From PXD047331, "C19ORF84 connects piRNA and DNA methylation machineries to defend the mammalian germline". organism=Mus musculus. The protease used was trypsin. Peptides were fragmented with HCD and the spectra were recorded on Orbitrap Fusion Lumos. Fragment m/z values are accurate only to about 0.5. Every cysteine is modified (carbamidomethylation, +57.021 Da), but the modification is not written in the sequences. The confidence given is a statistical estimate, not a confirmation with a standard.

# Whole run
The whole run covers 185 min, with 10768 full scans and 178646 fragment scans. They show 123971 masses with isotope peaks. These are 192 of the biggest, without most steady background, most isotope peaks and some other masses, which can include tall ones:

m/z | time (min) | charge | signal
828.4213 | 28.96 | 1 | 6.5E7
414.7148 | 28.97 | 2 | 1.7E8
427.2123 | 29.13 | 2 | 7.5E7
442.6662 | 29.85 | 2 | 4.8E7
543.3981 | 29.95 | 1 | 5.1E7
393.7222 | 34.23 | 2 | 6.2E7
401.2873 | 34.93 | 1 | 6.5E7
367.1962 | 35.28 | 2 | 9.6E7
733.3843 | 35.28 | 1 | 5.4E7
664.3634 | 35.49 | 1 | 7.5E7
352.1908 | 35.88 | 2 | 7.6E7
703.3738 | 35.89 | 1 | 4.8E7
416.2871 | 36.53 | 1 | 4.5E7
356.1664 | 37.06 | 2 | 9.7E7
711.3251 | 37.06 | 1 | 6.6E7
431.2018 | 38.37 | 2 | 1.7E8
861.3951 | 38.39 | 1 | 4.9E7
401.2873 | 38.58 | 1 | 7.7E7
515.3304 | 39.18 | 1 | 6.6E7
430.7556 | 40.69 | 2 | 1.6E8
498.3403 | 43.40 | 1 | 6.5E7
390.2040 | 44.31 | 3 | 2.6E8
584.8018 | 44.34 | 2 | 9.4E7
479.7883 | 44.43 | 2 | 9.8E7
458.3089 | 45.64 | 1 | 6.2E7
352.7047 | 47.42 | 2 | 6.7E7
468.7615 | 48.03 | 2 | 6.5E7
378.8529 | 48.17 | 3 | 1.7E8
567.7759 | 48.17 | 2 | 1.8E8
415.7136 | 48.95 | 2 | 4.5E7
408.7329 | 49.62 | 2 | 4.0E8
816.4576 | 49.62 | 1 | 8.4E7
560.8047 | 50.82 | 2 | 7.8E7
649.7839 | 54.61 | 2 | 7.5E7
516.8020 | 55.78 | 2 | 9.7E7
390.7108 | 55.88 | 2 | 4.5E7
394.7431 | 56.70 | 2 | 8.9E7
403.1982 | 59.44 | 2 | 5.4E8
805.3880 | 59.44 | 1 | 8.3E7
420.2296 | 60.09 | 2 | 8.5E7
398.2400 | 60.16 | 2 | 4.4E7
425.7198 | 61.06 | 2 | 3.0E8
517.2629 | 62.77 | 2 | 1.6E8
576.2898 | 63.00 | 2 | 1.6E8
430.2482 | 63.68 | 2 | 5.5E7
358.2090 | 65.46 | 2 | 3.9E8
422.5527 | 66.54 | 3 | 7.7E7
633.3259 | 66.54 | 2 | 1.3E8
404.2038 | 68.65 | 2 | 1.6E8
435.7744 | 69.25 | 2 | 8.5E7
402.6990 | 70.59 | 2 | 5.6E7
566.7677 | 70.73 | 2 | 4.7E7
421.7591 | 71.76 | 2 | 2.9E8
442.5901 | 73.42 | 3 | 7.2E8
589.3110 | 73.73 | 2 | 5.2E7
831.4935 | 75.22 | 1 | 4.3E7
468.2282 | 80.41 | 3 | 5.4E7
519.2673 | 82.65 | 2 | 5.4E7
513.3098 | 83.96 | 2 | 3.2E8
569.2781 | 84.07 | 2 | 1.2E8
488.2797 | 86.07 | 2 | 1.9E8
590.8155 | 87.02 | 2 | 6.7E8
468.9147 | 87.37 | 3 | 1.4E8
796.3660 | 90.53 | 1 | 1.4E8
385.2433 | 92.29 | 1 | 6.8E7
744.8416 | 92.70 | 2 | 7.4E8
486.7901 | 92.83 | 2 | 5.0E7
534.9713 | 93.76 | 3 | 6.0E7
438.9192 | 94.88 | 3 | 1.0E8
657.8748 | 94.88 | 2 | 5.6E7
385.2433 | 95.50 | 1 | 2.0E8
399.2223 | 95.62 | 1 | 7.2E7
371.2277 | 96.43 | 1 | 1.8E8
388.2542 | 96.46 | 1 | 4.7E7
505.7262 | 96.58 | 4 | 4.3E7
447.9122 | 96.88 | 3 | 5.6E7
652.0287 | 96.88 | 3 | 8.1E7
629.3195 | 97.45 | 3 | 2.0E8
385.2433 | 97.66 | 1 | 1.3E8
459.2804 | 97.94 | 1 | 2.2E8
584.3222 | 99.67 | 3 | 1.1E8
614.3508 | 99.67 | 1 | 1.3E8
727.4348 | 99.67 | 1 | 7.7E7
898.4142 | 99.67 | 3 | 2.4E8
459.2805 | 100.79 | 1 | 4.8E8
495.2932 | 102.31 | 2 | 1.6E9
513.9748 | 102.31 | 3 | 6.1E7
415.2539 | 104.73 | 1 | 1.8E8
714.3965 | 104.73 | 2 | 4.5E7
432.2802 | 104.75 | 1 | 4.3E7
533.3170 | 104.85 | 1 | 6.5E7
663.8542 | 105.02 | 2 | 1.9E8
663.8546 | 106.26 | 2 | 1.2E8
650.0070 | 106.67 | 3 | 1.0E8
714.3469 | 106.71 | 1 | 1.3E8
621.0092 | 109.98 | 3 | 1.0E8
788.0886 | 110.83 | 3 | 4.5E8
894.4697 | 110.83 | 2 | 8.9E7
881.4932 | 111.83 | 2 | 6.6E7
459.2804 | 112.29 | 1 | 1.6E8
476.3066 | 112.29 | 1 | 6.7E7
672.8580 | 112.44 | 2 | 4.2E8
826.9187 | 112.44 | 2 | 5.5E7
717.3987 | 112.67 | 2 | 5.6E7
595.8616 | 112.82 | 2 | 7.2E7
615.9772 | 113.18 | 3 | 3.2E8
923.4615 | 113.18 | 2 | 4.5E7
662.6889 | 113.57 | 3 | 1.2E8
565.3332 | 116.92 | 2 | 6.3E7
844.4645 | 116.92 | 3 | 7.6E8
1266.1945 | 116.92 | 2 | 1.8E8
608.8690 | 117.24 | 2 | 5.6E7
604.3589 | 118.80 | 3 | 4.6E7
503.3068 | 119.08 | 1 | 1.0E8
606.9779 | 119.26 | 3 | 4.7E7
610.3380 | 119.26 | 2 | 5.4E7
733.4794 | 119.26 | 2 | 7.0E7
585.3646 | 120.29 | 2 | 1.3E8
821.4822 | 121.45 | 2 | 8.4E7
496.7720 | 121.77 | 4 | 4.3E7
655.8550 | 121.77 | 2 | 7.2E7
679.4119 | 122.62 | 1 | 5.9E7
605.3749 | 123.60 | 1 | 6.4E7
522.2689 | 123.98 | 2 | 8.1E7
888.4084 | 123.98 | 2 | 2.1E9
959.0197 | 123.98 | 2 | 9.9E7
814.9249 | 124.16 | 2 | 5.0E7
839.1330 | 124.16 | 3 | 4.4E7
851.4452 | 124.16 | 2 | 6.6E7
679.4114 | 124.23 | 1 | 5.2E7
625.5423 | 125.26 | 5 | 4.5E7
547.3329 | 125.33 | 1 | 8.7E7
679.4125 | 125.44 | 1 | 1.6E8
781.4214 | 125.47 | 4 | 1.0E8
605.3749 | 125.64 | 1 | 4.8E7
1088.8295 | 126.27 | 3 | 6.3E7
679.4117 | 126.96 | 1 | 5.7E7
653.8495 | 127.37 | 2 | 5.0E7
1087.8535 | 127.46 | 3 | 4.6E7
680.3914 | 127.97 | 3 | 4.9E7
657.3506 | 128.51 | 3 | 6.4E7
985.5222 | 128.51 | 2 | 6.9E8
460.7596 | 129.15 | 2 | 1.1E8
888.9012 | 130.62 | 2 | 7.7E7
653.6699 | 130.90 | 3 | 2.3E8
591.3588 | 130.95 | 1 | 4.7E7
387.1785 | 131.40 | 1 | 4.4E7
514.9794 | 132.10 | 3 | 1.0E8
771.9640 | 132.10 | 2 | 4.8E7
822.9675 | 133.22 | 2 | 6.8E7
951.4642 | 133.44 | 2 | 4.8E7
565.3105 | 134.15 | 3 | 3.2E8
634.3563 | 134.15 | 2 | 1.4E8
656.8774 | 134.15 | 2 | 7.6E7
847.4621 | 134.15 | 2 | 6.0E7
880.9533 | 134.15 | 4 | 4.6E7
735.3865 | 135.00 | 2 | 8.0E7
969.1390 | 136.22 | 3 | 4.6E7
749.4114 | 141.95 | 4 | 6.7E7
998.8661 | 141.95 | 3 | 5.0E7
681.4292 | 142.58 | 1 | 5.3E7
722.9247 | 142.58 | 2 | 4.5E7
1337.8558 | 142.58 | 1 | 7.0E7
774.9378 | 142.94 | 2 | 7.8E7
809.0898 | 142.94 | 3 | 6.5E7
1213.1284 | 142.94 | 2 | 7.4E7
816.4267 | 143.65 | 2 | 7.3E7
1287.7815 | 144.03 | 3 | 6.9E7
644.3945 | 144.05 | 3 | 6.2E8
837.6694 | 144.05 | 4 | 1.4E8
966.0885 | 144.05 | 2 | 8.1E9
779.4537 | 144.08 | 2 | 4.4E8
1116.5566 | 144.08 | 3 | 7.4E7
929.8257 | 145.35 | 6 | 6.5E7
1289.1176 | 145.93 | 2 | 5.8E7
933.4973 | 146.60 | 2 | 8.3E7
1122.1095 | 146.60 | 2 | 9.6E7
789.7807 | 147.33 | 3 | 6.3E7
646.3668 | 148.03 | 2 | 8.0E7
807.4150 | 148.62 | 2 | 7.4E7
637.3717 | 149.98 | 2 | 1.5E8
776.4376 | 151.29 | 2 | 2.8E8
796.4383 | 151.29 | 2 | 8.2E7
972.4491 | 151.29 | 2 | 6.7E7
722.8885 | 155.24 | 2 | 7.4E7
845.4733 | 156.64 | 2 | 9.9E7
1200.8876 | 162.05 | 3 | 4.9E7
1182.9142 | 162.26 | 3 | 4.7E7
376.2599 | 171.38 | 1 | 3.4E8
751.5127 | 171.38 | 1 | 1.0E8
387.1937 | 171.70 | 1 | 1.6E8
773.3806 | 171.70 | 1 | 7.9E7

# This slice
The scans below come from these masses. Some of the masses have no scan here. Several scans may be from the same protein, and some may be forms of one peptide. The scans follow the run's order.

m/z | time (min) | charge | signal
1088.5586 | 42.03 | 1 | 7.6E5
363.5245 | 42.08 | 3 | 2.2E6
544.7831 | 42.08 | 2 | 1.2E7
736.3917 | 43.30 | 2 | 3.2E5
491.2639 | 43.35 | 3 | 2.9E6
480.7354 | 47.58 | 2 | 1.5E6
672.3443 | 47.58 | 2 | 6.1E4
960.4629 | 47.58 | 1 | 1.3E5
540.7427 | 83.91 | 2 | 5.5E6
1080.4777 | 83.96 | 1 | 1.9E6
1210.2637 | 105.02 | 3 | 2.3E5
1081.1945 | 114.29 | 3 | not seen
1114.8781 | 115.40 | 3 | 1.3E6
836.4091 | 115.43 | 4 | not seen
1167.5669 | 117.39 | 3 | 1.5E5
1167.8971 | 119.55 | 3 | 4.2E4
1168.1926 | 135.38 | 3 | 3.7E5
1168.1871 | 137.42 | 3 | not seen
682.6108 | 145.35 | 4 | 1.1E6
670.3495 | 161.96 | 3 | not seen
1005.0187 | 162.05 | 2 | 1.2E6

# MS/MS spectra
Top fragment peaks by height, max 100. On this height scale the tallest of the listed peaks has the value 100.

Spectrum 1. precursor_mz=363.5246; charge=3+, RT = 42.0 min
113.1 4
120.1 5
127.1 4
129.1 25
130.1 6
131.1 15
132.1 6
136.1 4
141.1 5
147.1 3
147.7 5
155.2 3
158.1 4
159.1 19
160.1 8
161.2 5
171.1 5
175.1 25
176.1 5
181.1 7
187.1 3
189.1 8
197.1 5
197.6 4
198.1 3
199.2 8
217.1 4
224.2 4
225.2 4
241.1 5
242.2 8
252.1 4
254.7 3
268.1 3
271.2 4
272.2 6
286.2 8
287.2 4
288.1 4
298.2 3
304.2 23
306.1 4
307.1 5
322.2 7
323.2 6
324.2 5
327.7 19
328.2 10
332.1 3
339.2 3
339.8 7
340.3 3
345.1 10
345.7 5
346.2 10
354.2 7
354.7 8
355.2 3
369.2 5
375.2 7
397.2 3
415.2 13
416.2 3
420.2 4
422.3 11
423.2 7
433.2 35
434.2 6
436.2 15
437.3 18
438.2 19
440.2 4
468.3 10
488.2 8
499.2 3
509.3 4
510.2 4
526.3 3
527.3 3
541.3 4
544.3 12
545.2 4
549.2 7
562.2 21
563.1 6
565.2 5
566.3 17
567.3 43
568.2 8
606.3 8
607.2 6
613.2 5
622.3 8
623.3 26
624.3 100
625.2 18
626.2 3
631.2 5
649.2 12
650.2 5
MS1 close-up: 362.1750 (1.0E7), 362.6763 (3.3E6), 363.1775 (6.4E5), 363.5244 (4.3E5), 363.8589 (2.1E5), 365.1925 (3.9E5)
Peptide candidates:
  KLPTSEEER	0.99
Marked peaks:
| m/z | ion |
|---|---|
| 175.1 | y1 +R |
| 304.2 | y2 +E |
| 433.2 | y3 +E |
| 562.2 | y4 +E |
| 649.2 | y5 +S |
| 242.2 | b2 +KL |
| 339.2 | b3 +P |
| 440.2 | b4 +T |
| 527.3 | b5 +S |
| 544.3 | y4-H2O |
| 422.3 | b4-H2O |
| 415.2 | y7-H2O^2 or y3-H2O |
| 434.2 | y3 iso1 |
| 563.1 | y4 iso1 |
| 650.2 | y5 iso1 |

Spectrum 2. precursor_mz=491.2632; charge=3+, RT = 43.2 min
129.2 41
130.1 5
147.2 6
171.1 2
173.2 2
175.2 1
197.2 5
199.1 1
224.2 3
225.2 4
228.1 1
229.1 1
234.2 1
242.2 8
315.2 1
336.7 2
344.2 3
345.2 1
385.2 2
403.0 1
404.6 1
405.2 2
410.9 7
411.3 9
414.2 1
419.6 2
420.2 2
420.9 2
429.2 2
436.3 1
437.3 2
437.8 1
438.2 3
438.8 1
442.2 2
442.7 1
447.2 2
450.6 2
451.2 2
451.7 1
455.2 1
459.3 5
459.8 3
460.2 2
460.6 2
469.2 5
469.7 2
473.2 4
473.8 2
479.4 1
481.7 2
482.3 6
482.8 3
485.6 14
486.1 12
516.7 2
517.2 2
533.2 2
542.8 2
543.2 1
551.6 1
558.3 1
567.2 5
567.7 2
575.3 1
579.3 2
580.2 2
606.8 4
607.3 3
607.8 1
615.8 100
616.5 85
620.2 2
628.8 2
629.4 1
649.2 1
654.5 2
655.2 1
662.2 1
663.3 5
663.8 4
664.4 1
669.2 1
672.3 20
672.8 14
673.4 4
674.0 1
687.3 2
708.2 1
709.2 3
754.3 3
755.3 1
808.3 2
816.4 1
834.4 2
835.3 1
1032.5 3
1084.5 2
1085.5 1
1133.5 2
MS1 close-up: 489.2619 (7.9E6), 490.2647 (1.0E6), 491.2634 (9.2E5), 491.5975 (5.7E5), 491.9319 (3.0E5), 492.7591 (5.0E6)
Peptide candidates:
  KLPTSEEERSPAK	0.99
Marked peaks:
| m/z | ion |
|---|---|
| 147.2 | y1 +K |
| 344.2 | y6^2 |
| 473.2 | y8^2 +EE |
| 1032.5 | y9 +S |
| 567.2 | y10^2 +T |
| 615.8 | y11^2 +P |
| 411.3 | y11^3 |
| 672.3 | y12^2 +L |
| 242.2 | b2 +KL |
| 129.2 | y1-H2O |
| 225.2 | b2-NH3 |
| 485.6 | p-H2O^3 |

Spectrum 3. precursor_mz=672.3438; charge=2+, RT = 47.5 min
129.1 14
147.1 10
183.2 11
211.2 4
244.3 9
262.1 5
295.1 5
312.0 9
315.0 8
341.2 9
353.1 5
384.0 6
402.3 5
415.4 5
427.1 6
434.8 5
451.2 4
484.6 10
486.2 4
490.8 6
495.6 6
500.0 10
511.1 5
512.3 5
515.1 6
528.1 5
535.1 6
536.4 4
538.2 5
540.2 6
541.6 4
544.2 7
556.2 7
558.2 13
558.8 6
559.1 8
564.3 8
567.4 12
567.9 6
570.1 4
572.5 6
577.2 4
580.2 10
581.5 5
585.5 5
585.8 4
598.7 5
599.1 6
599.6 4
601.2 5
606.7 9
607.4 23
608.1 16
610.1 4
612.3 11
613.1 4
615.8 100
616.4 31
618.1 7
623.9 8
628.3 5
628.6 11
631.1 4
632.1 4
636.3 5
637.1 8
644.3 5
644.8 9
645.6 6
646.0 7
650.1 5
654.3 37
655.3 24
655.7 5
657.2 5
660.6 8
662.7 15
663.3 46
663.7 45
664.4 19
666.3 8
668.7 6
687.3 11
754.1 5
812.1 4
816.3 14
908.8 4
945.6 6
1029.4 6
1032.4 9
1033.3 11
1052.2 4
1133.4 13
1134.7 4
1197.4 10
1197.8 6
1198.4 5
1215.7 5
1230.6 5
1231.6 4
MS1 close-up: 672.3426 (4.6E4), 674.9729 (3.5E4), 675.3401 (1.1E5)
Against scan 2, the neutral mass is about 128.09 Da lighter. The peaks in common include scan 2's y1, y9, y10^2 and y11^2.
Peptide candidates:
  LPTSEEERSPAK	0.99
Marked peaks:
| m/z | ion |
|---|---|
| 147.1 | y1 +K |
| 315.0 | y3 +PA |
| 558.2 | y5 +RS |
| 687.3 | y6 +E |
| 816.3 | y7 +E |
| 1032.4 | y9 +SE |
| 1133.4 | y10 +T |
| 567.4 | y10^2 |
| 1230.6 | y11 +P |
| 615.8 | y11^2 |
| 312.0 | b3 +LPT |
| 528.1 | b5 +SE |
| 657.2 | b6 +E |
| 1029.4 | b9 +ERS |
| 1197.4 | b11 +PA |
| 606.7 | y11-H2O^2 |
| 183.2 | a2 |
| 663.3 | p-H2O^2 |
| 1231.6 | y11 iso1 |

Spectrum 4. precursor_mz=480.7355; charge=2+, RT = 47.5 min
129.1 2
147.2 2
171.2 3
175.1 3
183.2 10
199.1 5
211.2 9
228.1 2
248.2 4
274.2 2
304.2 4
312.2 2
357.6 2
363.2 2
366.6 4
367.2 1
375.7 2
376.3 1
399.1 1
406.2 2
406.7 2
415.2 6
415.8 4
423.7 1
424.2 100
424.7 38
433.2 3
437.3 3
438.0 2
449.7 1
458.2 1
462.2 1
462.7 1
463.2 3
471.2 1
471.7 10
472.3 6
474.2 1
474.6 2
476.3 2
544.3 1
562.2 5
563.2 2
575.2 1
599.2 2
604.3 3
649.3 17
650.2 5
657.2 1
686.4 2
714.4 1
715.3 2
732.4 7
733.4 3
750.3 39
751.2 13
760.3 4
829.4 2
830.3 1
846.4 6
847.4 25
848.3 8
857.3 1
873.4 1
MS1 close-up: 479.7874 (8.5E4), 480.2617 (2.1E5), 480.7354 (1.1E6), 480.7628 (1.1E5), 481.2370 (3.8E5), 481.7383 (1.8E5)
Relative to scan 1, the neutral mass is about 128.10 Da lighter. Recurring here: that scan's y1, y2, y3, y4 and y5. Shifted by that mass: that scan's b3 to 211.2 (b2 here), b4 to 312.2 (b3 here).
Peptide candidates:
  LPTSEEER	0.99
Marked peaks:
| m/z | ion |
|---|---|
| 175.1 | y1 +R |
| 304.2 | y2 +E |
| 433.2 | y3 +E |
| 562.2 | y4 +E |
| 649.3 | y5 +S |
| 750.3 | y6 +T |
| 375.7 | y6^2 |
| 847.4 | y7 +P |
| 424.2 | y7^2 |
| 211.2 | b2 +LP |
| 312.2 | b3 +T |
| 732.4 | y6-H2O |
| 829.4 | y7-H2O |
| 183.2 | a2 |
| 471.7 | p-H2O^2 |
| 563.2 | y4 iso1 |
| 650.2 | y5 iso1 |
| 751.2 | y6 iso1 |
| 848.3 | y7 iso1 |

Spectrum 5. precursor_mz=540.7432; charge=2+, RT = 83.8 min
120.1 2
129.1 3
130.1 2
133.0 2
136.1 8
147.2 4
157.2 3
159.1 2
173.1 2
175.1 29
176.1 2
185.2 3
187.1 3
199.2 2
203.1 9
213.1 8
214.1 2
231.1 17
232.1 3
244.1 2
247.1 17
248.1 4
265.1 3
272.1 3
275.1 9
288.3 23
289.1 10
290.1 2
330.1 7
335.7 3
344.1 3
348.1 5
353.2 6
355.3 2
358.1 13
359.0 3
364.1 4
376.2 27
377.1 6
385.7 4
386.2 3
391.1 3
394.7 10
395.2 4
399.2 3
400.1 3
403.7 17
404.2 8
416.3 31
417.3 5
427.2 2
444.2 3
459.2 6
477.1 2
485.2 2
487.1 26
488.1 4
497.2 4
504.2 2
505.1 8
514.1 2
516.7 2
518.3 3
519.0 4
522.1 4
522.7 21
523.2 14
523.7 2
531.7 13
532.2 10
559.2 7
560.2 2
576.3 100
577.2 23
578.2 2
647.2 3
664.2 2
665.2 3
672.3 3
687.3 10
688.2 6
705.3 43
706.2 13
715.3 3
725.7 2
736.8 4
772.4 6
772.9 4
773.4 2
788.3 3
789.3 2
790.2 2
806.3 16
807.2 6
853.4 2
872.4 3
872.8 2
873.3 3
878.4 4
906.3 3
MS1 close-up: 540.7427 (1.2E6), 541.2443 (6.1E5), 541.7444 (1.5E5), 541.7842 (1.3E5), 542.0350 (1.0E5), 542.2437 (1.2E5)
Peptide candidates:
  [Gln->pyro-Glu]-QYTECQLR	0.99
Marked peaks:
| m/z | ion |
|---|---|
| 175.1 | y1 +R |
| 288.3 | y2 +L |
| 416.3 | y3 +Q |
| 576.3 | y4 +C |
| 705.3 | y5 +E |
| 806.3 | y6 +T |
| 403.7 | y6^2 |
| 275.1 | b2 +[Gln->pyro-Glu]-QY |
| 376.2 | b3 +T |
| 505.1 | b4 +E |
| 665.2 | b5 +C |
| 399.2 | y3-NH3 |
| 559.2 | y4-NH3 |
| 687.3 | y5-H2O |
| 394.7 | y6-H2O^2 |
| 358.1 | b3-H2O |
| 487.1 | b4-H2O |
| 647.2 | b5-H2O |
| 247.1 | a2 |
| 348.1 | a3 |
| 531.7 | p-H2O^2 |
| 136.1 | immonium Y |
| 359.0 | b3-H2O iso1 |
| 377.1 | b3 iso1 |
| 417.3 | y3 iso1 |
| 560.2 | y4-NH3 iso1 |
| 577.2 | y4 iso1 |
| 706.2 | y5 iso1 |
| 807.2 | y6 iso1 |

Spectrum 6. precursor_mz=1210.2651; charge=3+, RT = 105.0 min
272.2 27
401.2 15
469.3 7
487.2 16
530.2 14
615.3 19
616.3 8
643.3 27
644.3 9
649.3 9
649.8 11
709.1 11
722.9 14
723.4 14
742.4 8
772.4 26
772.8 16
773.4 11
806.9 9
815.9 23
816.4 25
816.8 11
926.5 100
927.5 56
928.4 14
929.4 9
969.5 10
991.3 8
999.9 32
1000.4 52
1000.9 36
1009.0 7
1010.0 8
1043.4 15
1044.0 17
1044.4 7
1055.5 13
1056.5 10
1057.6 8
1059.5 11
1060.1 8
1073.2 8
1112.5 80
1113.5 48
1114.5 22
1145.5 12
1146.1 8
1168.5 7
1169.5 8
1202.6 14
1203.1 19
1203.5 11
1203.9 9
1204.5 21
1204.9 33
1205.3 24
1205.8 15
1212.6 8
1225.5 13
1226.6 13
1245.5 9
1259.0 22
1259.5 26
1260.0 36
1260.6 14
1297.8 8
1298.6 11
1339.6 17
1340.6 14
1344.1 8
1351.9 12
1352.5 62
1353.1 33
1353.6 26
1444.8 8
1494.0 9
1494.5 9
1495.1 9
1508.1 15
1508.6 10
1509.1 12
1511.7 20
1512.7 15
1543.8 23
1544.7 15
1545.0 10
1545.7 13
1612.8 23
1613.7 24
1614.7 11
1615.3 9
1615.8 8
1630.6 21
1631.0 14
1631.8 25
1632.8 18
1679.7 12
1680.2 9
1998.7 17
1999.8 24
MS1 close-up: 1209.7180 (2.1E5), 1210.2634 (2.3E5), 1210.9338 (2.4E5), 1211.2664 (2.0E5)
Peptide candidates:
  KSATVKPGTVGAAEFVSPCETGDNIGEPSVLEEPR	0.99
Marked peaks:
| m/z | ion |
|---|---|
| 272.2 | y2 +PR |
| 401.2 | y3 +E |
| 530.2 | y4 +E |
| 643.3 | y5 +L |
| 742.4 | y6 +V |
| 926.5 | y8 +PS |
| 1055.5 | y9 +E |
| 1112.5 | y10 +G |
| 1225.5 | y11 +I |
| 1339.6 | y12 +N |
| 1511.7 | y14 +GD |
| 1612.8 | y15 +T |
| 1000.4 | y18^2 +PCE |
| 1044.0 | y19^2 +S |
| 1508.1 | y29^2 |
| 487.2 | b5 |
| 615.3 | b6 +K |
| 969.5 | b10 |
| 1168.5 | b13 +GAA |
| 1297.8 | b14 +E |
| 649.8 | b14^2 |
| 1444.8 | b15 +F |
| 722.9 | b15^2 |
| 1543.8 | b16 +V |
| 772.4 | b16^2 |
| 1631.0 | b17 +S |
| 816.4 | b17^2 |
| 1009.0 | b20^2 +PCE |
| 1059.5 | b21^2 +T |
| 1145.5 | b23^2 +GD |
| 1202.6 | b24^2 +N |
| 1259.0 | b25^2 +I |
| 1352.5 | b27^2 +GE |
| 1494.0 | b30^2 +PSV |
| 1615.3 | b32^2 +LE |
| 469.3 | b5-H2O |
| 806.9 | y15^2 or b17-H2O^2 |
| 1204.5 | p-H2O^3 |
| 616.3 | b6 iso1 |
| 644.3 | y5 iso1 |
| 927.5 | y8 iso1 |
| 1056.5 | y9 iso1 |
| 1113.5 | y10 iso1 |
| 1340.6 | y12 iso1 |
| 1512.7 | y14 iso1 |
| 1544.7 | b16 iso1 |
| 1613.7 | y15 iso1 |

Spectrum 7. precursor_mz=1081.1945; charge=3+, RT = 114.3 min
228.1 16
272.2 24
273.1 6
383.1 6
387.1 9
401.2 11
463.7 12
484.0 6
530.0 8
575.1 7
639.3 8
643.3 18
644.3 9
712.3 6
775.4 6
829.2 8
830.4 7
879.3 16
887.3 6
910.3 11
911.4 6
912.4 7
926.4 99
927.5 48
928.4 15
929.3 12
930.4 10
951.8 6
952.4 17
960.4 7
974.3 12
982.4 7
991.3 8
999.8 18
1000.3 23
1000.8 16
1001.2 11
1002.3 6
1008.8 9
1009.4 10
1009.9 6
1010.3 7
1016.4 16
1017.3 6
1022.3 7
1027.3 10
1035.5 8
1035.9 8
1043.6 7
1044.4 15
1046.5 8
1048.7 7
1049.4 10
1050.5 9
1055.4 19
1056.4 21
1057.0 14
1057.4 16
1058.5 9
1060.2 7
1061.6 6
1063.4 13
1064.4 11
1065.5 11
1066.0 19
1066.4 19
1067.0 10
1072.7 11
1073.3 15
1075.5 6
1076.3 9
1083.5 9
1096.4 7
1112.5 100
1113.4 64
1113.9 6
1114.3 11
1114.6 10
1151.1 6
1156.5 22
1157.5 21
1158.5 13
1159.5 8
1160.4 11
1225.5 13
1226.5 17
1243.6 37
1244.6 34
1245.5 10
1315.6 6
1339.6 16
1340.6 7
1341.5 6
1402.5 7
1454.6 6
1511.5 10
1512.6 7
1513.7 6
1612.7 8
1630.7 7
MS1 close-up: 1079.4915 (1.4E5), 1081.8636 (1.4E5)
Compared with scan 6, the neutral mass is about 387.21 Da lighter. The peaks in common include scan 6's y5, y8, y9, y10, y11, y12, y15 and y19^2. Shifted by that mass, divided by the ion's charge: scan 6's b6 to 228.1 (b2 here), b14 to 910.3 (b10 here), b16 to 1156.5 (b12 here), b17 to 1243.6 (b13 here), b23^2 to 952.4 (b19^2 here).
Peptide candidates:
  VKPGTVGAAEFVSPCETGDNIGEPSVLEEPR	0.98
Marked peaks:
| m/z | ion |
|---|---|
| 272.2 | y2 +PR |
| 401.2 | y3 +E |
| 643.3 | y5 +LE |
| 926.4 | y8 +PSV |
| 463.7 | y8^2 |
| 1055.4 | y9 +E |
| 1112.5 | y10 +G |
| 1225.5 | y11 +I |
| 1339.6 | y12 +N |
| 1454.6 | y13 +D |
| 1612.7 | y15 +TG |
| 999.8 | y18^2 +PCE |
| 1043.6 | y19^2 +S |
| 228.1 | b2 +VK |
| 639.3 | b7 |
| 910.3 | b10 +AAE |
| 1156.5 | b12 +FV |
| 1243.6 | b13 +S |
| 952.4 | b19^2 |
| 1009.4 | b20^2 +N |
| 1066.0 | b21^2 +I |
| 383.1 | y3-H2O |
| 1226.5 | b13-NH3 |
| 1057.0 | b21-NH3^2 or b21-H2O^2 |
| 644.3 | y5 iso1 |
| 911.4 | b10 iso1 |
| 927.5 | y8 iso1 |
| 1113.4 | y10 iso1 |
| 1244.6 | b13 iso1 |

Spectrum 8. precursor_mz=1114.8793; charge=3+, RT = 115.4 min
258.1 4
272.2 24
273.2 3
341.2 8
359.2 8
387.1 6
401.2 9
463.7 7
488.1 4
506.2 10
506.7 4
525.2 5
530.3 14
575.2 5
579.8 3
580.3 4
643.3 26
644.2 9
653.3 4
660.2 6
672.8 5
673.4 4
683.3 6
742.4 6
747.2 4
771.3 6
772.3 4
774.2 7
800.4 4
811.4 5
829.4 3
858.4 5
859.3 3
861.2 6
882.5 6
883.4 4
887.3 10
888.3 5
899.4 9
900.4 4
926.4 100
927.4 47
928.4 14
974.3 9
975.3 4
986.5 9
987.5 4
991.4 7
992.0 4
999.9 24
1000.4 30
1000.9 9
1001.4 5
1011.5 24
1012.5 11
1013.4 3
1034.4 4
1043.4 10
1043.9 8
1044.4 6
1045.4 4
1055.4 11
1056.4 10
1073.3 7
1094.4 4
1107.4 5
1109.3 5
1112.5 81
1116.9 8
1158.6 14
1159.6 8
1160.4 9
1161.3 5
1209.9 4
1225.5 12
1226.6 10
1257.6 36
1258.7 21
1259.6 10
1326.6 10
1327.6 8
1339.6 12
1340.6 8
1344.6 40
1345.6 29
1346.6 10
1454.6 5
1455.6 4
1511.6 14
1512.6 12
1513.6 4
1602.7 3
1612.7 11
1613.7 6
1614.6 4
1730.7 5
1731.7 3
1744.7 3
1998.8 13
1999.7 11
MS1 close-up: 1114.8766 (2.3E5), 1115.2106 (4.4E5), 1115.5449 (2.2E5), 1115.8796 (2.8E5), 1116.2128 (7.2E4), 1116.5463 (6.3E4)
Against scan 7, this peptide measures about 101.05 Da heavier. Recurring here: that scan's y8^2, y9, y10, y11, y12, y13, y15 and y19^2. Moved by the same mass: scan 7's b10 to 1011.5 (b11 here), b13 to 1344.6 (b14 here).
Peptide candidates:
  TVKPGTVGAAEFVSPCETGDNIGEPSVLEEPR	0.99
Marked peaks:
| m/z | ion |
|---|---|
| 272.2 | y2 +PR |
| 401.2 | y3 +E |
| 530.3 | y4 +E |
| 643.3 | y5 +L |
| 742.4 | y6 +V |
| 829.4 | y7 +S |
| 926.4 | y8 +P |
| 463.7 | y8^2 |
| 1055.4 | y9 +E |
| 1112.5 | y10 +G |
| 1225.5 | y11 +I |
| 1339.6 | y12 +N |
| 1454.6 | y13 +D |
| 1511.6 | y14 +G |
| 1612.7 | y15 +T |
| 1998.8 | y18 +PCE |
| 1000.4 | y18^2 |
| 1043.4 | y19^2 +S |
| 683.3 | b7 |
| 811.4 | b9 +GA |
| 882.5 | b10 +A |
| 1011.5 | b11 +E |
| 506.2 | b11^2 |
| 1158.6 | b12 +F |
| 579.8 | b12^2 |
| 1344.6 | b14 +VS |
| 672.8 | b14^2 |
| 1730.7 | b17 +PCE |
| 1094.4 | y10-H2O |
| 1034.4 | y19-H2O^2 |
| 1326.6 | b14-H2O |
| 1257.6 | b13 or b25^2 |
| 644.2 | y5 iso1 |
| 883.4 | b10 iso1 |
| 927.4 | y8 iso1 |
| 1012.5 | b11 iso1 |
| 1056.4 | y9 iso1 |
| 1159.6 | b12 iso1 |
| 1226.6 | y11 iso1 |
| 1340.6 | y12 iso1 |
| 1345.6 | b14 iso1 |
| 1455.6 | y13 iso1 |
| 1512.6 | y14 iso1 |
| 1613.7 | y15 iso1 |
| 1731.7 | b17 iso1 |
| 1999.7 | y18 iso1 |

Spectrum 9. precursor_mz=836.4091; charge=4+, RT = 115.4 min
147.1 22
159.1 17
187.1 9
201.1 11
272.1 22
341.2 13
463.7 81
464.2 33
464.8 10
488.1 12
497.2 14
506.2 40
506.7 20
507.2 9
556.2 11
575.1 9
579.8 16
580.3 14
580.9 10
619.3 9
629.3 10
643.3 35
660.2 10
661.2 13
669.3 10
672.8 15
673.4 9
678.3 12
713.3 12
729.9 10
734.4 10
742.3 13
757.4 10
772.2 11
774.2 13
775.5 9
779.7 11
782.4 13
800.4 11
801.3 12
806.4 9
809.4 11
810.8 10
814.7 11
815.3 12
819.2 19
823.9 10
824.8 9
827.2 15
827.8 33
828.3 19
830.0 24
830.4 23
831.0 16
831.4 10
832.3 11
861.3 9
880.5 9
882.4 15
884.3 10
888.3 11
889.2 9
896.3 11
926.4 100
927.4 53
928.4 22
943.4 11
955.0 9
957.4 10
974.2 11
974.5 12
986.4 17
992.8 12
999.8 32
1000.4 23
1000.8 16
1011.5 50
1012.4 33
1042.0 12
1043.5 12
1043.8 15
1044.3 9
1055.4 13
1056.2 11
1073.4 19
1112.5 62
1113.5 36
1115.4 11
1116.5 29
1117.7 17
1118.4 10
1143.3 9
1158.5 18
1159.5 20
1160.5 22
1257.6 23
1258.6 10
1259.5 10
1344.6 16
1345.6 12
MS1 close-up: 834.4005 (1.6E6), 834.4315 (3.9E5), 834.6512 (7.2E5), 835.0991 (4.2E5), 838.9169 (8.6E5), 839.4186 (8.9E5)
The same neutral mass as scan 8, at another charge and at about the same time. Shared peaks include that scan's y2, y5, y6, y8, y8^2, y9, y10 and y19^2.
Peptide candidates:
  TVKPGTVGAAEFVSPCETGDNIGEPSVLEEPR	0.90
Marked peaks:
| m/z | ion |
|---|---|
| 272.1 | y2 +PR |
| 643.3 | y5 +LEE |
| 742.3 | y6 +V |
| 926.4 | y8 +PS |
| 463.7 | y8^2 |
| 1055.4 | y9 +E |
| 1112.5 | y10 +G |
| 999.8 | y18^2 |
| 1043.5 | y19^2 +S |
| 882.4 | b10 |
| 1011.5 | b11 +E |
| 506.2 | b11^2 |
| 1158.5 | b12 +F |
| 579.8 | b12^2 |
| 629.3 | b13^2 +V |
| 1344.6 | b14 +S |
| 672.8 | b14^2 |
| 801.3 | b16^2 +PC |
| 201.1 | b2 or y3^2 |
| 1257.6 | b13 or b25^2 |
| 927.4 | y8 iso1 |
| 1012.4 | b11 iso1 |
| 1113.5 | y10 iso1 |
| 1345.6 | b14 iso1 |

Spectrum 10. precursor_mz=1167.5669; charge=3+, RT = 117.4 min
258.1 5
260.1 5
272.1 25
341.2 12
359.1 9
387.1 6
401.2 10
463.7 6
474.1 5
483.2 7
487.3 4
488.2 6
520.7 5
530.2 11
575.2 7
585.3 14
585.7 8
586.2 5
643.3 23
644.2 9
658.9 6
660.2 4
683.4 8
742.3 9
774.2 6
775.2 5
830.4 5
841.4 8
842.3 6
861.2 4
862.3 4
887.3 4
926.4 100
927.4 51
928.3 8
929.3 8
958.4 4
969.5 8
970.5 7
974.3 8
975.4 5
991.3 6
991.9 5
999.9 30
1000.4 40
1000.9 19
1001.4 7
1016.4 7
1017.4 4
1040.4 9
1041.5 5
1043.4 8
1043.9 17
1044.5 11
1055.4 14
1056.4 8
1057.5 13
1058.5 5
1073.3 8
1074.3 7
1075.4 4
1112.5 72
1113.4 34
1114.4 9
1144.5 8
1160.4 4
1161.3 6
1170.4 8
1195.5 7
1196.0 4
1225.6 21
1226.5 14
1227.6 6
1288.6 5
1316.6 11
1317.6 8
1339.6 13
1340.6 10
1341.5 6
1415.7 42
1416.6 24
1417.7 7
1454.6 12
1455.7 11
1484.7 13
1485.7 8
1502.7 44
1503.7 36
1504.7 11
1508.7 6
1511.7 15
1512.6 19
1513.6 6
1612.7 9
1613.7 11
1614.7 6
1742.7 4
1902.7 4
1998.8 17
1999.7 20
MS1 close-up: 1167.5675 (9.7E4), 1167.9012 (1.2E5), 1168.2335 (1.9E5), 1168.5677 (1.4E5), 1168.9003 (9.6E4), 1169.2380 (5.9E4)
Relative to scan 6, the neutral mass is about 128.09 Da lighter. Recurring here: scan 6's y9, y10, y11, y12, y14, y15, y18^2 and y19^2. Shifted by that mass, divided by the ion's charge: that scan's b5 to 359.1 (b4 here), b6 to 487.3 (b5 here), b10 to 841.4 (b9 here), b13 to 1040.4 (b12 here), b14^2 to 585.3 (b13^2 here).
Peptide candidates:
  SATVKPGTVGAAEFVSPCETGDNIGEPSVLEEPR	0.99
Marked peaks:
| m/z | ion |
|---|---|
| 272.1 | y2 +PR |
| 401.2 | y3 +E |
| 530.2 | y4 +E |
| 643.3 | y5 +L |
| 926.4 | y8 +PSV |
| 463.7 | y8^2 |
| 1055.4 | y9 +E |
| 1112.5 | y10 +G |
| 1225.6 | y11 +I |
| 1339.6 | y12 +N |
| 1454.6 | y13 +D |
| 1511.7 | y14 +G |
| 1612.7 | y15 +T |
| 1998.8 | y18 +PCE |
| 1000.4 | y18^2 |
| 1043.9 | y19^2 +S |
| 260.1 | b3 +SAT |
| 359.1 | b4 +V |
| 487.3 | b5 +K |
| 841.4 | b9 |
| 969.5 | b11 +GA |
| 1040.4 | b12 +A |
| 520.7 | b12^2 |
| 585.3 | b13^2 +E |
| 1316.6 | b14 +F |
| 658.9 | b14^2 |
| 1415.7 | b15 +V |
| 1502.7 | b16 +S |
| 1195.5 | b24^2 |
| 341.2 | b4-H2O |
| 1484.7 | b16-H2O |
| 742.3 | y6 or b8 |
| 644.2 | y5 iso1 |
| 927.4 | y8 iso1 |
| 1041.5 | b12 iso1 |
| 1056.4 | y9 iso1 |
| 1113.4 | y10 iso1 |
| 1226.5 | y11 iso1 |
| 1317.6 | b14 iso1 |
| 1340.6 | y12 iso1 |
| 1416.6 | b15 iso1 |
| 1455.7 | y13 iso1 |
| 1503.7 | b16 iso1 |
| 1613.7 | y15 iso1 |
| 1999.7 | y18 iso1 |

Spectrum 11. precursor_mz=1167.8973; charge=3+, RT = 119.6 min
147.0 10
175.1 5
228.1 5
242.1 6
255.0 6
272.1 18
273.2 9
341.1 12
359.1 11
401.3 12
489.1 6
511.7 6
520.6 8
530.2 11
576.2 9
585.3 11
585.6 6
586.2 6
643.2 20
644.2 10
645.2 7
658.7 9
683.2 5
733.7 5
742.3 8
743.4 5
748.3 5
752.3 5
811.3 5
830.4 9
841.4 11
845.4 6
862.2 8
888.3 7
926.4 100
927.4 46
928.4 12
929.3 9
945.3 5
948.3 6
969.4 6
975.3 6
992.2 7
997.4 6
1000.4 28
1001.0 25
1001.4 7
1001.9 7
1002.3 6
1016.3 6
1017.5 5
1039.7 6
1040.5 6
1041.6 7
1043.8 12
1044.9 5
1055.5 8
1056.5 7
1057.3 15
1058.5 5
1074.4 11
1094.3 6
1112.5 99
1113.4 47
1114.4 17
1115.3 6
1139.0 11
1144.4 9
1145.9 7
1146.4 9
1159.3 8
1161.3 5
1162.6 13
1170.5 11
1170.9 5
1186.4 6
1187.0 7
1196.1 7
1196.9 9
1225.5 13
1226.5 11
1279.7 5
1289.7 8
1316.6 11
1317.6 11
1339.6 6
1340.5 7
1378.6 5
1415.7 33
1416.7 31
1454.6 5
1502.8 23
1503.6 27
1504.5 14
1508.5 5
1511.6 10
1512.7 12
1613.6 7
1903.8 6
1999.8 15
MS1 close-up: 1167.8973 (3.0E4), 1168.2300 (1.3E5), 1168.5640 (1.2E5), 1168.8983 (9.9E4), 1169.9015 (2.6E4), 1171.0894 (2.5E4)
Relative to scan 10, the neutral mass is about 0.99 Da heavier. The peaks in common include that scan's y4, y5, y8, y9, y10, y11, y18^2 and y19^2.
Peptide candidates:
  SATVKPGTVGAAEFVSPCETGDN[Deamidated]IGEPSVLEEPR	0.80
Marked peaks:
| m/z | ion |
|---|---|
| 175.1 | y1 +R |
| 272.1 | y2 +P |
| 401.3 | y3 +E |
| 530.2 | y4 +E |
| 643.2 | y5 +L |
| 926.4 | y8 +PSV |
| 1055.5 | y9 +E |
| 1112.5 | y10 +G |
| 1225.5 | y11 +I |
| 1340.5 | y12 +N[Deamidated] |
| 1512.7 | y14 +GD |
| 1613.6 | y15 +T |
| 1999.8 | y18 +PCE |
| 1000.4 | y18^2 |
| 1043.8 | y19^2 +S |
| 359.1 | b4 |
| 841.4 | b9 |
| 969.4 | b11 +GA |
| 1040.5 | b12 +A |
| 520.6 | b12^2 |
| 585.3 | b13^2 +E |
| 1316.6 | b14 +F |
| 658.7 | b14^2 |
| 1415.7 | b15 +V |
| 1502.8 | b16 +S |
| 1196.1 | b24^2 |
| 811.3 | y7-H2O |
| 242.1 | b3-H2O |
| 341.1 | b4-H2O |
| 1279.7 | b26-H2O^2 |
| 742.3 | y6 or b8 |
| 1139.0 | b23^2 or y33^3 |
| 644.2 | y5 iso1 |
| 927.4 | y8 iso1 |
| 1056.5 | y9 iso1 |
| 1113.4 | y10 iso1 |
| 1226.5 | y11 iso1 |
| 1317.6 | b14 iso1 |
| 1416.7 | b15 iso1 |

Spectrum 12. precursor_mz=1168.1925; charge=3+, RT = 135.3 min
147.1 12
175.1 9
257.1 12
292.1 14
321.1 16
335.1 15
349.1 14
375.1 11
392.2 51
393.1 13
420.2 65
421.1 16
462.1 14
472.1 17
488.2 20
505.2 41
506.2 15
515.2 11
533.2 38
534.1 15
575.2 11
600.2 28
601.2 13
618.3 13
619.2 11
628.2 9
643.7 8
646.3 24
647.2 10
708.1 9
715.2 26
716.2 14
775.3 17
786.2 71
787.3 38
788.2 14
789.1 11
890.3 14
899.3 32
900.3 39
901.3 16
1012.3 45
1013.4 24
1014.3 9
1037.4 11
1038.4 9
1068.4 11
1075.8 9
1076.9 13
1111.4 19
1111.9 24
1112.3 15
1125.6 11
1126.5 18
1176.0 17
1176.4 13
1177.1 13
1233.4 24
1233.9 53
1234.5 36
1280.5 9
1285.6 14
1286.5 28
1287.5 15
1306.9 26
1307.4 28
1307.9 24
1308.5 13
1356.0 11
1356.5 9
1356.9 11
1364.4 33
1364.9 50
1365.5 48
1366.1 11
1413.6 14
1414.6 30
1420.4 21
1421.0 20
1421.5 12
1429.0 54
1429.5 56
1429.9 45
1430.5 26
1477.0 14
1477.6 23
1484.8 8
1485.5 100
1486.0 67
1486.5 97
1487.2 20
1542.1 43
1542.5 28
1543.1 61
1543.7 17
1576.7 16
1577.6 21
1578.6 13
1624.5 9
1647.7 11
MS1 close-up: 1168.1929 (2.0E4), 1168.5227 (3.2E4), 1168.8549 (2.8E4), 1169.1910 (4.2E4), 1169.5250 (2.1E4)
Peptide candidates:
  AGAGYILEDFNEAQCNTAYQCLLIADQ[Deamidated]HCR	0.55
  AGAGYILEDFNEAQCNTAYQCLLIADQHCR selected as M+1	0.15
  AGAGYILEDFNEAQCN[Deamidated]TAYQCLLIADQHCR	0.10
  AGAGYILEDFN[Deamidated]EAQCNTAYQCLLIADQHCR	0.10
Marked peaks for the leading candidate:
| m/z | ion |
|---|---|
| 175.1 | y1 +R |
| 335.1 | y2 +C |
| 472.1 | y3 +H |
| 716.2 | y5 +DQ[Deamidated] |
| 787.3 | y6 +A |
| 900.3 | y7 +I |
| 1013.4 | y8 +L |
| 1126.5 | y9 +L |
| 1286.5 | y10 +C |
| 643.7 | y10^2 |
| 1414.6 | y11 +Q |
| 1577.6 | y12 +Y |
| 1012.3 | y16^2 |
| 1111.9 | y18^2 +AQ |
| 1176.4 | y19^2 +E |
| 1233.9 | y20^2 +N |
| 1307.4 | y21^2 +F |
| 1364.9 | y22^2 +D |
| 1429.5 | y23^2 +E |
| 1485.5 | y24^2 +L |
| 1542.1 | y25^2 +I |
| 257.1 | b4 |
| 420.2 | b5 +Y |
| 533.2 | b6 +I |
| 646.3 | b7 +L |
| 775.3 | b8 +E |
| 890.3 | b9 +D |
| 1037.4 | b10 +F |
| 1280.5 | b12 +NE |
| 515.2 | b6-H2O |
| 628.2 | b7-H2O |
| 505.2 | a6 |
| 1076.9 | y17^2 or y26-H2O^3 |
| 421.1 | b5 iso1 |
| 534.1 | b6 iso1 |
| 647.2 | b7 iso1 |
| 788.2 | y6 iso1 |
| 901.3 | y7 iso1 |
| 1014.3 | y8 iso1 |
| 1038.4 | b10 iso1 |
| 1287.5 | y10 iso1 |
| 1578.6 | y12 iso1 |

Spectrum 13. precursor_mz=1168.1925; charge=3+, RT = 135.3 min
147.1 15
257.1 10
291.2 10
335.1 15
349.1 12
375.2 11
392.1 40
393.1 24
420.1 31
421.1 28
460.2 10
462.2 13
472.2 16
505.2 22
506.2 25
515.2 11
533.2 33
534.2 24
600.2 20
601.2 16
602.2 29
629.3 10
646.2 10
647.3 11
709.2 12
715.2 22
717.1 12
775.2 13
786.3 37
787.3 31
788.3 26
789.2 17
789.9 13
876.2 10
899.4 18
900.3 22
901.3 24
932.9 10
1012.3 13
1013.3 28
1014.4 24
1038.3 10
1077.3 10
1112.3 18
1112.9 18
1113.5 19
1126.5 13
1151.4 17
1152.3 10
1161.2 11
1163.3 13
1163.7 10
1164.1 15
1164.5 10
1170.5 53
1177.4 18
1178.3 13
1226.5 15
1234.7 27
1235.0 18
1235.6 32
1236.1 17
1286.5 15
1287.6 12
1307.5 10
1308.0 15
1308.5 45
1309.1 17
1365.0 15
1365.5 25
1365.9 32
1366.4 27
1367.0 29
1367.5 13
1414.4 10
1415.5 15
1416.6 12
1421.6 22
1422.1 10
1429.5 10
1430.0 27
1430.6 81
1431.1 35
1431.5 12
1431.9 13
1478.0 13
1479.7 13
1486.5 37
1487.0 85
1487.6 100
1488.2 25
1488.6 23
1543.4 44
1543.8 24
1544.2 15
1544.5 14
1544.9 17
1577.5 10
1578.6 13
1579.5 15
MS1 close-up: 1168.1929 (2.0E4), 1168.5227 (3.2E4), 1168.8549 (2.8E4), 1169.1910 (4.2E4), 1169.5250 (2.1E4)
Peptide candidates:
  AGAGYILEDFNEAQCNTAYQCLLIADQ[Deamidated]HCR	0.25
Marked peaks:
| m/z | ion |
|---|---|
| 335.1 | y2 +CR |
| 472.2 | y3 +H |
| 900.3 | y7 |
| 1013.3 | y8 +L |
| 1126.5 | y9 +L |
| 1286.5 | y10 +C |
| 1414.4 | y11 +Q |
| 1012.3 | y16^2 |
| 1112.3 | y18^2 +AQ |
| 1307.5 | y21^2 +FNE |
| 1365.0 | y22^2 +D |
| 257.1 | b4 |
| 420.1 | b5 +Y |
| 533.2 | b6 +I |
| 646.2 | b7 +L |
| 775.2 | b8 +E |
| 1151.4 | b11 +DFN |
| 1479.7 | b14 +EAQ |
| 515.2 | b6-H2O |
| 1152.3 | b11 iso1 |
| 1287.6 | y10 iso1 |

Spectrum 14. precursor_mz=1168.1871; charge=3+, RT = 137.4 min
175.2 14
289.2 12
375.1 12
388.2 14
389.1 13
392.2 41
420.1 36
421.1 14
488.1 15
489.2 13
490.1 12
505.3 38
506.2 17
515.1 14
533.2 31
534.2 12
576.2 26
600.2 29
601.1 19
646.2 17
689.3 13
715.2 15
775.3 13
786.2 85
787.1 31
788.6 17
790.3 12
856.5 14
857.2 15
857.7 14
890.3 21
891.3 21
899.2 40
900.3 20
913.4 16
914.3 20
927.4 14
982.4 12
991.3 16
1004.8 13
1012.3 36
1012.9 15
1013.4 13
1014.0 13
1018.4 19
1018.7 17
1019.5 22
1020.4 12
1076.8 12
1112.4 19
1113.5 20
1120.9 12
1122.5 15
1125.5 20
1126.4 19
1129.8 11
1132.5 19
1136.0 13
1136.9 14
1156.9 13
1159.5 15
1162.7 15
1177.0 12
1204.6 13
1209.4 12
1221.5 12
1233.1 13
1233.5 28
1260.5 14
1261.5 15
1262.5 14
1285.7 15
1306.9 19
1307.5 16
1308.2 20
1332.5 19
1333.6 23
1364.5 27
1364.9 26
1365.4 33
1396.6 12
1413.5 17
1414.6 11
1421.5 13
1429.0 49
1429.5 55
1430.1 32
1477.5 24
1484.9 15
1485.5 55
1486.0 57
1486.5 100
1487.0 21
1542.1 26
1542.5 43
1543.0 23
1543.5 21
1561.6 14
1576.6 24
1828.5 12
Peptide candidates:
  AGAGYILEDFNEAQCN[Deamidated]TAYQCLLIADQHCR	0.65
  AGAGYILEDFNEAQ[Deamidated]CNTAYQCLLIADQHCR	0.25
  AGAGYILEDFN[Deamidated]EAQCNTAYQCLLIADQHCR	0.05
The doubt is over which residue is modified.
Marked peaks for the leading candidate:
| m/z | ion |
|---|---|
| 600.2 | y4 |
| 715.2 | y5 +D |
| 786.2 | y6 +A |
| 899.2 | y7 +I |
| 1125.5 | y9 +LL |
| 1285.7 | y10 +C |
| 1413.5 | y11 +Q |
| 1576.6 | y12 +Y |
| 1112.4 | y18^2 |
| 1233.5 | y20^2 +NE |
| 1306.9 | y21^2 +F |
| 1364.5 | y22^2 +D |
| 1429.5 | y23^2 +E |
| 1486.0 | y24^2 +L |
| 1542.5 | y25^2 +I |
| 420.1 | b5 |
| 533.2 | b6 +I |
| 646.2 | b7 +L |
| 775.3 | b8 +E |
| 890.3 | b9 +D |
| 1396.6 | y11-NH3 |
| 515.1 | b6-H2O |
| 1019.5 | b10-H2O |
| 1333.6 | b13-H2O |
| 392.2 | a5 |
| 1012.3 | y16^2 or y8 |
| 1076.8 | y17^2 or y26-H2O^3 |
| 421.1 | b5 iso1 |
| 534.2 | b6 iso1 |
| 787.1 | y6 iso1 |
| 900.3 | y7 iso1 |
| 1020.4 | b10-H2O iso1 |
| 1414.6 | y11 iso1 |

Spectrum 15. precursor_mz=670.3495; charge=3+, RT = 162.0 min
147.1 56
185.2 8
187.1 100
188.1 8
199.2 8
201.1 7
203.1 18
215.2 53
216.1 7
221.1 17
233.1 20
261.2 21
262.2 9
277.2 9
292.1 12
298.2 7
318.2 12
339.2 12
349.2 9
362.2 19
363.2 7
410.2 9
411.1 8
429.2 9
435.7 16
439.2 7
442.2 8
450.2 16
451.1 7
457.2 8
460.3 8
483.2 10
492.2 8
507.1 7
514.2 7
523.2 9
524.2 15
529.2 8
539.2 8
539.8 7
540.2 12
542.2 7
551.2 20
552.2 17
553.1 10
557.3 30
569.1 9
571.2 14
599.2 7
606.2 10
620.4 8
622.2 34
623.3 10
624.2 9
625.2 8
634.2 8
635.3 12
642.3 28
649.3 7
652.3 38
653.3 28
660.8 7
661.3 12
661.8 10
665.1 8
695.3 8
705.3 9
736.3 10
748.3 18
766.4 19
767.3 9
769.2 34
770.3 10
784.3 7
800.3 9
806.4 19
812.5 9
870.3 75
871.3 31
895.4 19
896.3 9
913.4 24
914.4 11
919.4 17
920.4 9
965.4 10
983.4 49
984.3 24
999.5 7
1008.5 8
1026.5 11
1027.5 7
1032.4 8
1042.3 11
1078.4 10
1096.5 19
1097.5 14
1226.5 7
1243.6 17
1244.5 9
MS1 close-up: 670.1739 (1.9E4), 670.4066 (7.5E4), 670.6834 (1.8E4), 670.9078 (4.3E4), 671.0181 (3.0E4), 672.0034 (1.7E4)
Peptide candidates:
  TLFLGYAFLLTM[Oxidation]ATTSDK	0.99
Marked peaks:
| m/z | ion |
|---|---|
| 147.1 | y1 +K |
| 349.2 | y3 +SD |
| 450.2 | y4 +T |
| 551.2 | y5 +T |
| 622.2 | y6 +A |
| 769.2 | y7 +M[Oxidation] |
| 870.3 | y8 +T |
| 435.7 | y8^2 |
| 983.4 | y9 +L |
| 492.2 | y9^2 |
| 1096.5 | y10 +L |
| 1243.6 | y11 +F |
| 215.2 | b2 +TL |
| 362.2 | b3 +F |
| 695.3 | b6 +LGY |
| 766.4 | b7 +A |
| 913.4 | b8 +F |
| 1026.5 | b9 +L |
| 539.8 | y10-H2O^2 |
| 1226.5 | y11-NH3 |
| 748.3 | b7-H2O |
| 895.4 | b8-H2O |
| 1008.5 | b9-H2O |
| 187.1 | a2 |
| 623.3 | y6 iso1 |
| 767.3 | b7 iso1 |
| 770.3 | y7 iso1 |
| 871.3 | y8 iso1 |
| 896.3 | b8-H2O iso1 |
| 914.4 | b8 iso1 |
| 984.3 | y9 iso1 |
| 1027.5 | b9 iso1 |
| 1097.5 | y10 iso1 |
| 1244.5 | y11 iso1 |

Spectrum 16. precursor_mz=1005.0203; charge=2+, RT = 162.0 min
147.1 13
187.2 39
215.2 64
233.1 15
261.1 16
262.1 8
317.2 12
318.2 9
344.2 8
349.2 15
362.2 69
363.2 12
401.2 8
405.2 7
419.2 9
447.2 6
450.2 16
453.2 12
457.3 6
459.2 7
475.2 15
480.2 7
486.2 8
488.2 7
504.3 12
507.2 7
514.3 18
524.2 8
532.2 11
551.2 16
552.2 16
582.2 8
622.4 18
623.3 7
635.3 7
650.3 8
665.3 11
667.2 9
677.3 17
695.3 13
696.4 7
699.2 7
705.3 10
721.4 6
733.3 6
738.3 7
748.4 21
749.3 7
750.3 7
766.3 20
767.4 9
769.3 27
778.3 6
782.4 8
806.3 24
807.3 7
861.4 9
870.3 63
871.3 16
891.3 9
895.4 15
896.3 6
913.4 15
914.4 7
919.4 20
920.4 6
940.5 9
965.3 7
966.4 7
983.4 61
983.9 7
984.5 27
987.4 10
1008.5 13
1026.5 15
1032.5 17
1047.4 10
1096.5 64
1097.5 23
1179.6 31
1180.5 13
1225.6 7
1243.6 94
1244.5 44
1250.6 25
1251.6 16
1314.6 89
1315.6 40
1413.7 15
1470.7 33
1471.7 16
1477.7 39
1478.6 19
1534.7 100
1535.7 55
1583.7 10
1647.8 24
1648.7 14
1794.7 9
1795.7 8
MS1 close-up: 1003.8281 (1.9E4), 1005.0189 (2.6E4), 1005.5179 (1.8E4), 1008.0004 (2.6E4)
The same neutral mass as scan 15, at another charge and at about the same time. The peaks in common include scan 15's y3, y4, y5, y7, y8, y9, y10 and y11.
Peptide candidates:
  TLFLGYAFLLTM[Oxidation]ATTSDK	0.99
Marked peaks:
| m/z | ion |
|---|---|
| 147.1 | y1 +K |
| 262.1 | y2 +D |
| 349.2 | y3 +S |
| 450.2 | y4 +T |
| 551.2 | y5 +T |
| 769.3 | y7 +M[Oxidation]A |
| 870.3 | y8 +T |
| 983.4 | y9 +L |
| 1096.5 | y10 +L |
| 1243.6 | y11 +F |
| 1314.6 | y12 +A |
| 1477.7 | y13 +Y |
| 1534.7 | y14 +G |
| 1647.8 | y15 +L |
| 1794.7 | y16 +F |
| 215.2 | b2 +TL |
| 362.2 | b3 +F |
| 475.2 | b4 +L |
| 532.2 | b5 +G |
| 695.3 | b6 +Y |
| 766.3 | b7 +A |
| 913.4 | b8 +F |
| 1026.5 | b9 +L |
| 965.3 | y9-H2O |
| 966.4 | y9-NH3 |
| 1225.6 | y11-H2O |
| 344.2 | b3-H2O |
| 457.3 | b4-H2O |
| 514.3 | b5-H2O |
| 677.3 | b6-H2O |
| 748.4 | b7-H2O |
| 895.4 | b8-H2O |
| 1008.5 | b9-H2O |
| 187.2 | a2 |
| 447.2 | a4 |
| 504.3 | a5 |
| 667.2 | a6 |
| 738.3 | a7 |
| 622.4 | y6 or y11^2 |
| 363.2 | b3 iso1 |
| 696.4 | b6 iso1 |
| 767.4 | b7 iso1 |
| 871.3 | y8 iso1 |
| 896.3 | b8-H2O iso1 |
| 914.4 | b8 iso1 |
| 1097.5 | y10 iso1 |
| 1244.5 | y11 iso1 |
| 1315.6 | y12 iso1 |
| 1478.6 | y13 iso1 |
| 1535.7 | y14 iso1 |
| 1648.7 | y15 iso1 |
| 1795.7 | y16 iso1 |

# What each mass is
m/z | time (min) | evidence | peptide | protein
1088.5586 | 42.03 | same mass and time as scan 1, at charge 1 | KLPTSEEER | Tp53bp1
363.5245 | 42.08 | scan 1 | KLPTSEEER | Tp53bp1
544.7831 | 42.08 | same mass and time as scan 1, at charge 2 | KLPTSEEER | Tp53bp1
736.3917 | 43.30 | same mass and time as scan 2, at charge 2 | KLPTSEEERSPAK | Tp53bp1
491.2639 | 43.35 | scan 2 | KLPTSEEERSPAK | Tp53bp1
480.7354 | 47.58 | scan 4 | LPTSEEER | Tp53bp1
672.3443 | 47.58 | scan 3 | LPTSEEERSPAK | Tp53bp1
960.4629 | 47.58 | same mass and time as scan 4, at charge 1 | LPTSEEER | Tp53bp1
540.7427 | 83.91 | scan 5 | [Gln->pyro-Glu]-QYTECQLR | Tp53bp1
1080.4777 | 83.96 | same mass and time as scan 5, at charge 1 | [Gln->pyro-Glu]-QYTECQLR | Tp53bp1
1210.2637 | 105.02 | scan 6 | KSATVKPGTVGAAEFVSPCETGDNIGEPSVLEEPR | Tp53bp1
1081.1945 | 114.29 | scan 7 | VKPGTVGAAEFVSPCETGDNIGEPSVLEEPR | Tp53bp1
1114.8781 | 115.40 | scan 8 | TVKPGTVGAAEFVSPCETGDNIGEPSVLEEPR | Tp53bp1
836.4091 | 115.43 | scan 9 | TVKPGTVGAAEFVSPCETGDNIGEPSVLEEPR | Tp53bp1
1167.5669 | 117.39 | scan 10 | SATVKPGTVGAAEFVSPCETGDNIGEPSVLEEPR | Tp53bp1
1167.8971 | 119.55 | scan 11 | SATVKPGTVGAAEFVSPCETGDN[Deamidated]IGEPSVLEEPR (uncertain) | Tp53bp1, if the peptide is right
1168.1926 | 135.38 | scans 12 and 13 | AGAGYILEDFNEAQCNTAYQCLLIADQ[Deamidated]HCR (modification uncertain) | Tp53bp1
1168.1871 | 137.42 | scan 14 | AGAGYILEDFNEAQCN[Deamidated]TAYQCLLIADQHCR (site uncertain) | Tp53bp1
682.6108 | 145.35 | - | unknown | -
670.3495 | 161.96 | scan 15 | TLFLGYAFLLTM[Oxidation]ATTSDK | Tp53bp1
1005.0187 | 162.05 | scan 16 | TLFLGYAFLLTM[Oxidation]ATTSDK | Tp53bp1

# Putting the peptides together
- Scans 1, 2, 3, 4, 5, 6, 7, 8, 9, 10, 12, 14, 15 and 16: 11 peptides of TP53-binding protein 1 (Tp53bp1, P70399). These scans cover residues 1666-1678, 1682-1716, 1724-1741 and 1771-1808 of its 1969 residues. Scans 11 and 13 may belong here too.